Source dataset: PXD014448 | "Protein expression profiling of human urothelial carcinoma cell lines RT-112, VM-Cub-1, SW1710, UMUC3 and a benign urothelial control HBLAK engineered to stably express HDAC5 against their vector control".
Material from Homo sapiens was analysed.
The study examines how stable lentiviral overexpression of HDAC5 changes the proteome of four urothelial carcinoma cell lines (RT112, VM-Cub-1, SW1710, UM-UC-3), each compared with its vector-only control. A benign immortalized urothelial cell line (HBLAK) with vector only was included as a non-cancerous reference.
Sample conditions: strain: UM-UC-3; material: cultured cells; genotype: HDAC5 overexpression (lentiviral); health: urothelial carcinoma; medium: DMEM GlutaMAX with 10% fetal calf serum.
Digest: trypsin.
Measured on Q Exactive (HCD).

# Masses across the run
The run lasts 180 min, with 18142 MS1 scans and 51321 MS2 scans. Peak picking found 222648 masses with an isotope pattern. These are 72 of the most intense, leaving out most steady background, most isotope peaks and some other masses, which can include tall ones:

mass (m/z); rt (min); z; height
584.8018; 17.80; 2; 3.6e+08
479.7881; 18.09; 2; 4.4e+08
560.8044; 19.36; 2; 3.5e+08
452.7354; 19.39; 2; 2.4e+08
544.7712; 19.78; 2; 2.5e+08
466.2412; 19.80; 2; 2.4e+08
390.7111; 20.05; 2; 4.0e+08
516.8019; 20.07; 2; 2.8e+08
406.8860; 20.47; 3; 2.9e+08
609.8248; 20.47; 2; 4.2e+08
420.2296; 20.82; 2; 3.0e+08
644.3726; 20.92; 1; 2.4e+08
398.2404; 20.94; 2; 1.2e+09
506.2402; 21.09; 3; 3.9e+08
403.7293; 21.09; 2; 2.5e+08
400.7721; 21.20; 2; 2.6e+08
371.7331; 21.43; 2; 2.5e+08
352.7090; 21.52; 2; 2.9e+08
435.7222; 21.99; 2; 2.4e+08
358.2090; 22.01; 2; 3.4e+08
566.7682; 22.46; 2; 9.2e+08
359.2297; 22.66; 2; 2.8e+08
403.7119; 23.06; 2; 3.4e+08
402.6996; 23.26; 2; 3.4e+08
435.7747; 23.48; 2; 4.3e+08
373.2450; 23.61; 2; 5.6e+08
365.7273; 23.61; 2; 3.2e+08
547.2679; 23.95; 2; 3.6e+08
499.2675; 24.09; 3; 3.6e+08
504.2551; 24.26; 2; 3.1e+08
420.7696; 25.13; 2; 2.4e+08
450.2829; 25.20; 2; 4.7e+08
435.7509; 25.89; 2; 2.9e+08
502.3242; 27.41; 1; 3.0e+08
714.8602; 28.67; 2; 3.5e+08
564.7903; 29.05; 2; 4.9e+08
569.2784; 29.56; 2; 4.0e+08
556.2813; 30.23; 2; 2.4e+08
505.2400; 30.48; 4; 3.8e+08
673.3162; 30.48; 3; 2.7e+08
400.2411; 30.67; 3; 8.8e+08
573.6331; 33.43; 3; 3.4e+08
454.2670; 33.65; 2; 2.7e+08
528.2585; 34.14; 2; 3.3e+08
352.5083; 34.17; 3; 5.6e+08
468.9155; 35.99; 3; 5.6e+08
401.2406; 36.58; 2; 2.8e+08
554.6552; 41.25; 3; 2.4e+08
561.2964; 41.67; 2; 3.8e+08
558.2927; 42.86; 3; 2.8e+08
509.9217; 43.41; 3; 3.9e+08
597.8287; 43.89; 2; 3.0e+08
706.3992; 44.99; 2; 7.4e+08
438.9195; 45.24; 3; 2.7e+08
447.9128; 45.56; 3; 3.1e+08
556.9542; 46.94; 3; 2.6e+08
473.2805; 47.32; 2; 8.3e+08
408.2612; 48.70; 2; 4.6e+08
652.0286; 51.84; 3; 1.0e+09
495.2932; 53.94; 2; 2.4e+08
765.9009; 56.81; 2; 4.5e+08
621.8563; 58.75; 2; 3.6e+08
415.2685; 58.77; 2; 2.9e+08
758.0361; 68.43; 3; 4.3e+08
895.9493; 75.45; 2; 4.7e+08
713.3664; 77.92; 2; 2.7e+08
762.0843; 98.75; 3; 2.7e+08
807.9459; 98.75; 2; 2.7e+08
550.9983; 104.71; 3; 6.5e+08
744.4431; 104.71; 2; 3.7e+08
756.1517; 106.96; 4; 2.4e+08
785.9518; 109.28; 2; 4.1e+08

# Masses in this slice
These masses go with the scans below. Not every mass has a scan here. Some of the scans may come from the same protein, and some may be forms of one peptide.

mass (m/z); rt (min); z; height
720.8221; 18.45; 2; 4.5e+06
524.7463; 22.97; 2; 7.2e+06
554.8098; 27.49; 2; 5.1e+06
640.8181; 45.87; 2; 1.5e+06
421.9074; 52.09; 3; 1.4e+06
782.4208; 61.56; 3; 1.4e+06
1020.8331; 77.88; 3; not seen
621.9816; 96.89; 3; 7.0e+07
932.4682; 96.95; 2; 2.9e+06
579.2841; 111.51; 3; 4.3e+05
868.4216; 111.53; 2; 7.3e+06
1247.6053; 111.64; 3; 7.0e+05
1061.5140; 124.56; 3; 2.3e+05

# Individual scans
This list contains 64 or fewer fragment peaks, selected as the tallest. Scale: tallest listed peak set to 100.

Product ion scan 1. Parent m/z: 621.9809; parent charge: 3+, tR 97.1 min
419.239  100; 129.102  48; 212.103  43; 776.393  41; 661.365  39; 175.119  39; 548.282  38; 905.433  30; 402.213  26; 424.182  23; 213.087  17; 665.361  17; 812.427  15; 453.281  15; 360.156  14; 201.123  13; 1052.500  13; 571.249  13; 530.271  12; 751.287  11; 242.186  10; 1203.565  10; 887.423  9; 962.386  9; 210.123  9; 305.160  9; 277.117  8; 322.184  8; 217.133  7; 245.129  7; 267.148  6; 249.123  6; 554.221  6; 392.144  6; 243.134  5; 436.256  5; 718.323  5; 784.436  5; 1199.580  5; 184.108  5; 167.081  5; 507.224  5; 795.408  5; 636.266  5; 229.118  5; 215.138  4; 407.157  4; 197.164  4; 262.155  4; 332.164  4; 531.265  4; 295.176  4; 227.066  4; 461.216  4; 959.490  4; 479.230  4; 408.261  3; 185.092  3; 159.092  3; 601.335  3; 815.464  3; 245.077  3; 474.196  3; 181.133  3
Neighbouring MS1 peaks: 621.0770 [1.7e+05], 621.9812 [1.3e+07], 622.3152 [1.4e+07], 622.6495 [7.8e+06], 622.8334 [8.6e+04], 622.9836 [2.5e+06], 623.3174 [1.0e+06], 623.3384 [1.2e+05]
Top hit: KIPNPDFFEDLEPFR (prob. 0.99)
Marked peaks: y1 = 175.119, y2 = 322.184, y3 = 419.239, y3++ = 210.123, y4 = 548.282, y5 = 661.365, y6 = 776.393, y7 = 905.433, y8 = 1052.500, y9 = 1199.580, b2 = 242.186, b4 = 453.281, b6 = 665.361, b7 = 812.427, b8 = 959.490, b10 = 1203.565, y2-NH3 = 305.160, y3-NH3 = 402.213, y4-H2O = 530.271, y7-H2O = 887.423, b4-NH3 = 436.256, b7-NH3 = 795.408, a7 = 784.436, PN-CO internal = 184.108, PD-CO internal = 185.092, DL-CO internal = 201.123, PN internal = 212.103, PD internal = 213.087, LE-CO internal = 215.138, PF-CO internal = 217.133, ED-H2O internal = 227.066, DL internal = 229.118, LE internal = 243.134, ED internal = 245.077, PF internal = 245.129, FE-CO internal = 249.123, FE internal = 277.117, PDF internal = 360.156, FED internal = 392.144, PNPD internal = 424.182, NPDF internal = 474.196, PDFF internal = 507.224, PNPDF internal = 571.249, PDFFE internal = 636.266, PDFFED internal = 751.287

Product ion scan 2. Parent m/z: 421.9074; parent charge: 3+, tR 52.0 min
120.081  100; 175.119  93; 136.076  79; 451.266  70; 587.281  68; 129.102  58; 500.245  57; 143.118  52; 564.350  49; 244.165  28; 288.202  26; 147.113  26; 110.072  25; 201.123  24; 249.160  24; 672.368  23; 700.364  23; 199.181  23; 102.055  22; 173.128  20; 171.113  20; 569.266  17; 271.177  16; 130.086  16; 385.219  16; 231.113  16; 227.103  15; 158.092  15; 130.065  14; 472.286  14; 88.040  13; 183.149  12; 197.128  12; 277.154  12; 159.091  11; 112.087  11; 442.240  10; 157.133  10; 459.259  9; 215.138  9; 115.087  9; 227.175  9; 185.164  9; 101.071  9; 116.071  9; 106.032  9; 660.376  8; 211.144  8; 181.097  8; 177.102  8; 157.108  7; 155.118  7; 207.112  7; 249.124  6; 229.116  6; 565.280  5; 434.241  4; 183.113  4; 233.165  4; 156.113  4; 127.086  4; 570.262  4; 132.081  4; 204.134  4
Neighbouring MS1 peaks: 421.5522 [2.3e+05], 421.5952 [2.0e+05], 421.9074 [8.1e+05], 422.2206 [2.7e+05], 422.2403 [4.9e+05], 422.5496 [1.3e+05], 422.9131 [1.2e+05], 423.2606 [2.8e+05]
Top hit: RLDDSLLYLR (prob. 0.99)
Marked peaks: y1 = 175.119, y2 = 288.202, y3 = 451.266, y4 = 564.350, b3 = 385.219, b4 = 500.245, b5 = 587.281, b6 = 700.364, y1-H2O = 157.108, y1-NH3 = 158.092, y2-NH3 = 271.177, y3-NH3 = 434.241, b2-NH3++ = 127.086, b5-H2O = 569.266, a6 = 672.368, SL-CO internal = 173.128, SL-H2O internal = 183.113, LL-CO internal = 199.181, SL internal = 201.123, LL internal = 227.175, LD internal = 229.116, LY-CO internal = 249.160, LY internal = 277.154, D immonium = 88.040, R-NH3 immonium = 112.087, Y immonium = 136.076

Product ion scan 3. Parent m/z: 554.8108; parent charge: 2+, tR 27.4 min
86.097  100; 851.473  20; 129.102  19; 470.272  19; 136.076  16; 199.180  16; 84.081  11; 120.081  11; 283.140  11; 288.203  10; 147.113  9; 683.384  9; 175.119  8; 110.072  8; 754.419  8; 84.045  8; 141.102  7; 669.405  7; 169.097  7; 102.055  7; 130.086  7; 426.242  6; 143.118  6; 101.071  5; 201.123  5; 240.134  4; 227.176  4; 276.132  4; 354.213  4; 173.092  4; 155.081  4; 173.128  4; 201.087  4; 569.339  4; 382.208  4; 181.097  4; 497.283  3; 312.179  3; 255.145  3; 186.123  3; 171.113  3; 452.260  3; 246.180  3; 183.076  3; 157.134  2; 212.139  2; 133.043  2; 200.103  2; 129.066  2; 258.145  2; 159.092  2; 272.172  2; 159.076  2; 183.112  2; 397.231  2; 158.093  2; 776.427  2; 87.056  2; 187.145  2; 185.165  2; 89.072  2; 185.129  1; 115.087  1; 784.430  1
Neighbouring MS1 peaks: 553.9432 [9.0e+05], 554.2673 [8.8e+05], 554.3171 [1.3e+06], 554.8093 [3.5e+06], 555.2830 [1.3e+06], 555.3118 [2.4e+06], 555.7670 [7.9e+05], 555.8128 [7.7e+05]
Top hit: GSLPANVPTPR (prob. 0.99)
Marked peaks: y1 = 175.119, y2 = 272.172, y4 = 470.272, y5 = 569.339, y6 = 683.384, y7 = 754.419, y8 = 851.473, b3 = 258.145, y1-NH3 = 158.093, y2-NH3 = 255.145, y4-H2O = 452.260, b3-H2O = 240.134, PA-CO internal = 141.102, PA internal = 169.097, SL-CO internal = 173.128, SL-H2O internal = 183.112, SL internal = 201.123, PAN internal = 283.140, PANV internal = 382.208, L/I immonium = 86.097, N immonium = 87.056

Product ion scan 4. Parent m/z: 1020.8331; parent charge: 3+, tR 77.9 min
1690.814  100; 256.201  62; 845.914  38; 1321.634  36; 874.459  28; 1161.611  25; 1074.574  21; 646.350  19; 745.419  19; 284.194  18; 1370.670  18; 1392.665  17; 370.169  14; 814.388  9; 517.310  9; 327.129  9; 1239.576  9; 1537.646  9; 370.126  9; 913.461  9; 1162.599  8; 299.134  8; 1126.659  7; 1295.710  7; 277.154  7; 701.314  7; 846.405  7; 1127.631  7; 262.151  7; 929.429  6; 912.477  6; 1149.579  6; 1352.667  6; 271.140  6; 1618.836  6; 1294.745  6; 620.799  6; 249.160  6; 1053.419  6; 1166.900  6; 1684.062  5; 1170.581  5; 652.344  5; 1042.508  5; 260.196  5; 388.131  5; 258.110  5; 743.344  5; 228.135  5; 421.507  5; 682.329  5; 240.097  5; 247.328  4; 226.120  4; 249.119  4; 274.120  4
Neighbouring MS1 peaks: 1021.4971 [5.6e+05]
Top hit: EAEKENLVEQSIPSNAC(cam)SSLEVEAAISR (prob. 0.99)
Marked peaks: y2 = 262.151, y5 = 517.310, y6 = 646.350, y7 = 745.419, y8 = 874.459, y10 = 1074.574, y11 = 1161.611, y12 = 1321.634, y13 = 1392.665, y16 = 1690.814, y16++ = 845.914, b6 = 701.314, b7 = 814.388, b8 = 913.461, b9 = 1042.508, b10 = 1170.581, b12 = 1370.670, b11-H2O = 1239.576, b11-NH3++ = 620.799, b12-H2O = 1352.667, NL internal = 228.135, EQ-H2O internal = 240.097, EQ internal = 258.110, PSN internal = 299.134, PSNA internal = 370.169

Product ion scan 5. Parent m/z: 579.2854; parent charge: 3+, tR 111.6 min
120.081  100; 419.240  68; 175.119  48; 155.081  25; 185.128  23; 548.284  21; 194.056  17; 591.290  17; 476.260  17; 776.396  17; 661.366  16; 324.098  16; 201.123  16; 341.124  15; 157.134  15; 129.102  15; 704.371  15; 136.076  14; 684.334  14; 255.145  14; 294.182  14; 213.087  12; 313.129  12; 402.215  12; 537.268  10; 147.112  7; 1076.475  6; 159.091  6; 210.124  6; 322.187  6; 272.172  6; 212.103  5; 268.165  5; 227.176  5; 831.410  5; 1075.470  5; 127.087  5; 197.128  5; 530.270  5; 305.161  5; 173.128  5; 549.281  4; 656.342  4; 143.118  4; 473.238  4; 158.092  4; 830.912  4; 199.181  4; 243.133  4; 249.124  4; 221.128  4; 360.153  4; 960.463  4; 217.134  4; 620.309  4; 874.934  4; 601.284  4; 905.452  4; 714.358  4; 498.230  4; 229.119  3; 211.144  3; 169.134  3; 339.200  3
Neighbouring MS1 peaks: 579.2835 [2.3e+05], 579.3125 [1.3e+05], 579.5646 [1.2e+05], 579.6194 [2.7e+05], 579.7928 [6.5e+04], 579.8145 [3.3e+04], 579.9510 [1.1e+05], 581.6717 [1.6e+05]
Against scan 1, the neutral mass is about 128.09 Da lighter. Recurring here: scan 1's y1, y2, y3, y3++, y4, y5 and y6. Shifted by that mass: that scan's b6 to 537.268 (b5 here), b7 to 684.334 (b6 here), b8 to 831.410 (b7 here), b10 to 1075.470 (b9 here).
Top hit: IPNPDFFEDLEPFR (prob. 0.99)
Marked peaks: y1 = 175.119, y2 = 322.187, y3 = 419.240, y3++ = 210.124, y4 = 548.284, y5 = 661.366, y6 = 776.396, b2 = 211.144, b5 = 537.268, b6 = 684.334, b7 = 831.410, b9 = 1075.470, y1-NH3 = 158.092, y2-NH3 = 305.161, y3-NH3 = 402.215, y4-H2O = 530.270, y9-H2O++ = 591.290, a6 = 656.342, DL-CO internal = 201.123, PN internal = 212.103, PD internal = 213.087, DL internal = 229.119, LE internal = 243.133, PDF internal = 360.153, F immonium = 120.081, b9 isotope = 1076.475

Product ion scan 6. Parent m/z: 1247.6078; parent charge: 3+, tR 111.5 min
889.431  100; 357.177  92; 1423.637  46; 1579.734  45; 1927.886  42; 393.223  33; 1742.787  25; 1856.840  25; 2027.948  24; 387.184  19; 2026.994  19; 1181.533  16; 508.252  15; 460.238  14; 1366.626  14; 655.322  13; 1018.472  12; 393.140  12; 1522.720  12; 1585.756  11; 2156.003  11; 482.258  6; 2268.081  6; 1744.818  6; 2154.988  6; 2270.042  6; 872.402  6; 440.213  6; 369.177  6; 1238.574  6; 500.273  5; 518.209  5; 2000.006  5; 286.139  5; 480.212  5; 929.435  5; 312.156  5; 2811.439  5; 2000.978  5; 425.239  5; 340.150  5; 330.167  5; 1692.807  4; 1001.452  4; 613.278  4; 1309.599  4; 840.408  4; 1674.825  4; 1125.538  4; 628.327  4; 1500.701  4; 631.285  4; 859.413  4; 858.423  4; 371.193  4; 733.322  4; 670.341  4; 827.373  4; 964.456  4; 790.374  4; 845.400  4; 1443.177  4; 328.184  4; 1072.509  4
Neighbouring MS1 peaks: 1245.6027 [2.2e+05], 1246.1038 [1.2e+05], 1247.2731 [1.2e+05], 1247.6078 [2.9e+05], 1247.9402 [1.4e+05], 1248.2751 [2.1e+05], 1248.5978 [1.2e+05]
Top hit: IQDLTGLDVSTAEELQ(deam)VANYGVGGQYEPHFDFAR (prob. 0.45) or IQDLTGLDVSTAEELQVANYGVGGQYEPHFDFAR picked at isotope +1 (prob. 0.10)
Deamidation and a 13C precursor both add about 1 Da.
Marked peaks (first sequence): y3 = 393.223, y4 = 508.252, y5 = 655.322, y7 = 889.431, y8 = 1018.472, y9 = 1181.533, y10 = 1309.599, y11 = 1366.626, y12 = 1423.637, y13 = 1522.720, y14 = 1579.734, y14++ = 790.374, y15 = 1742.787, y16 = 1856.840, y17 = 1927.886, y17++ = 964.456, y19 = 2156.003, y26++ = 1443.177, y27++ = 1500.701, y29++ = 1585.756, y31++ = 1692.807, b3 = 357.177, b6 = 628.327, y7-NH3 = 872.402, y8-NH3 = 1001.452, b3-NH3 = 340.150, GLD internal = 286.139, DLT-H2O internal = 312.156, DLT internal = 330.167

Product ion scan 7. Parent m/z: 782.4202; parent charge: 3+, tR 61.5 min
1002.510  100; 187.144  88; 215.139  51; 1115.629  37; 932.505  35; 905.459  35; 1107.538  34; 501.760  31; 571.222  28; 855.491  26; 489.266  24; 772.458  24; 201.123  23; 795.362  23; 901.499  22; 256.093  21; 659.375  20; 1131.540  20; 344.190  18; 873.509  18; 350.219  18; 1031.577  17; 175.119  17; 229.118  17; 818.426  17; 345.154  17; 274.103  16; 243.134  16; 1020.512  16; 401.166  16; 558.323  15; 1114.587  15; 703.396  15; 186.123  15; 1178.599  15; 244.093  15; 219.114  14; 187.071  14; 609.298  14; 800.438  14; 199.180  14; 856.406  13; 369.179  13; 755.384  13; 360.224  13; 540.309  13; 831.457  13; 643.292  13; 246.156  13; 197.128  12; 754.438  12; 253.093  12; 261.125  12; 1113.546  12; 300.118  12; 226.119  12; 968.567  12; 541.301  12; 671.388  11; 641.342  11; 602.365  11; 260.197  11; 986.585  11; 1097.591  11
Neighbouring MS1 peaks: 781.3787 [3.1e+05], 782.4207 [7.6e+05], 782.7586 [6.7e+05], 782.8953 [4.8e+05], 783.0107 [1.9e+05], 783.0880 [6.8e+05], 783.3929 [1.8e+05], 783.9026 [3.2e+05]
Top hit: TLTGK(cam)TITLEVEPSDTIENVK (prob. 0.65) or (cam)-TLTGKTITLEVEPSDTIENVK (prob. 0.05)
The site of the modification is ambiguous.
Marked peaks (first sequence): y3 = 360.224, y4 = 489.266, y6 = 703.396, y7 = 818.426, y8 = 905.459, y9 = 1002.510, y9++ = 501.760, y10 = 1131.540, b2 = 215.139, b5 = 558.323, b6 = 659.375, b7 = 772.458, b8 = 873.509, b9 = 986.585, b10 = 1115.629, y10-H2O = 1113.546, b2-H2O = 197.128, b5-H2O = 540.309, b5-NH3 = 541.301, b7-H2O = 754.438, b8-H2O = 855.491, b9-H2O = 968.567, a2 = 187.144, EV-CO internal = 201.123, EV internal = 229.118, LE internal = 243.134, EN internal = 244.093, PSD internal = 300.118, TGK(cam) internal = 344.190, PSDT internal = 401.166, PSDTIE internal = 643.292

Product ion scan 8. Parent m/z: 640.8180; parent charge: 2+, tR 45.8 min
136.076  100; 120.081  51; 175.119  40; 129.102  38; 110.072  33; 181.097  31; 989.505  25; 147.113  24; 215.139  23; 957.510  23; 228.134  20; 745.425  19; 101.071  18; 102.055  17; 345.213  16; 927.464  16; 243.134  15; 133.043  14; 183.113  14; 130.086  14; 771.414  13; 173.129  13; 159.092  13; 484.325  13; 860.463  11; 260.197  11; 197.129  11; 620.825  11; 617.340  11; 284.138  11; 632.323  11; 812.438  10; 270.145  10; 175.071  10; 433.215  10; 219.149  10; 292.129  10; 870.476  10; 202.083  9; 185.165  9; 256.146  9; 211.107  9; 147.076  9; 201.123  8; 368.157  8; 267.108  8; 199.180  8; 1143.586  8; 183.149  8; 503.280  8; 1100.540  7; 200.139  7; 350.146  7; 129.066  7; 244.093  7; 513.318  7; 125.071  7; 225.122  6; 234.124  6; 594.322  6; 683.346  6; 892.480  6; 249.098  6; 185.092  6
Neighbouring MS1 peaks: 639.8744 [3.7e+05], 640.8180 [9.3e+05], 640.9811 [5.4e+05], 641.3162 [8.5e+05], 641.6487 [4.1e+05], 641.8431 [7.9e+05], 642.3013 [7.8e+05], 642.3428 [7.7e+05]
Top hit: YQEDFNPLVR (prob. 0.99)
Marked peaks: y1 = 175.119, y4 = 484.325, y7 = 860.463, y8 = 989.505, b2 = 292.129, y9-NH3 = 1100.540, Q immonium = 101.071, E immonium = 102.055, F immonium = 120.081, Y immonium = 136.076

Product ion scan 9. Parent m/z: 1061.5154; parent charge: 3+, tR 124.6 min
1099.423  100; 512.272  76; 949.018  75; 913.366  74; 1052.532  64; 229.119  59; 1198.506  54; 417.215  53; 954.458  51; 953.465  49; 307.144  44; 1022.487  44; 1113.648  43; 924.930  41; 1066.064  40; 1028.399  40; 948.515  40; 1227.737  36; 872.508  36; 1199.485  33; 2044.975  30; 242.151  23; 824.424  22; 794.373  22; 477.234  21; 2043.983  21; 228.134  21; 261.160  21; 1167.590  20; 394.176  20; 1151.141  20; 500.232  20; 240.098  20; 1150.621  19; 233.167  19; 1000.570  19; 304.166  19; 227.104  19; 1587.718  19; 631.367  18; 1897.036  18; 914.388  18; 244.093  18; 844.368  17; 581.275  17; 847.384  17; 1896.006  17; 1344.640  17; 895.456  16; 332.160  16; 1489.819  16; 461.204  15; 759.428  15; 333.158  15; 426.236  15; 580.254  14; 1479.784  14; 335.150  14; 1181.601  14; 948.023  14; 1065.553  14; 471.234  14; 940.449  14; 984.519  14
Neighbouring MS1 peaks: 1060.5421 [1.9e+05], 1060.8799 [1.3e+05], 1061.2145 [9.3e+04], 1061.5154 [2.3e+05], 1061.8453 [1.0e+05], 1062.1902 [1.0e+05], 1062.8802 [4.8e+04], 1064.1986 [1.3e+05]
Top hit: KWGSFFIDSVLGLENTEDSLVYTWSC(cam)K picked at isotope +1 (prob. 0.55)
Marked peaks: y2 = 307.144, y3 = 394.176, y4 = 580.254, y6 = 844.368, b10 = 1167.590, b17-H2O++ = 953.465

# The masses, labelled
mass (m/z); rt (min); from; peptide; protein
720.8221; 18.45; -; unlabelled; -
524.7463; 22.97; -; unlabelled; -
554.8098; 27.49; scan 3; GSLPANVPTPR; CSTF2
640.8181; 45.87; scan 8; YQEDFNPLVR; QTRT2
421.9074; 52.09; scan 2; RLDDSLLYLR; MRPL19
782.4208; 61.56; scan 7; TLTGK(cam)TITLEVEPSDTIENVK (uncertain); RPS27A (or a close relative), if the peptide is right
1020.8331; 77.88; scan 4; EAEKENLVEQSIPSNAC(cam)SSLEVEAAISR; TPX2
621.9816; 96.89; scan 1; KIPNPDFFEDLEPFR; CANX
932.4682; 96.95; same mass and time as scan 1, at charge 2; KIPNPDFFEDLEPFR; CANX
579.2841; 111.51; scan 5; IPNPDFFEDLEPFR; CANX
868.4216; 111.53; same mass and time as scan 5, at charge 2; IPNPDFFEDLEPFR; CANX
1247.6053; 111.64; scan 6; IQDLTGLDVSTAEELQ(deam)VANYGVGGQYEPHFDFAR (only a guess); P4HA1, if the peptide is right
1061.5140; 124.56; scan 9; KWGSFFIDSVLGLENTEDSLVYTWSC(cam)K picked at isotope +1 (uncertain); NT5DC1, if the peptide is right

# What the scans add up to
- Scans 1 and 5: 2 peptides of Calnexin (CANX, P27824). These scans cover residues 401-415 of its 592 residues.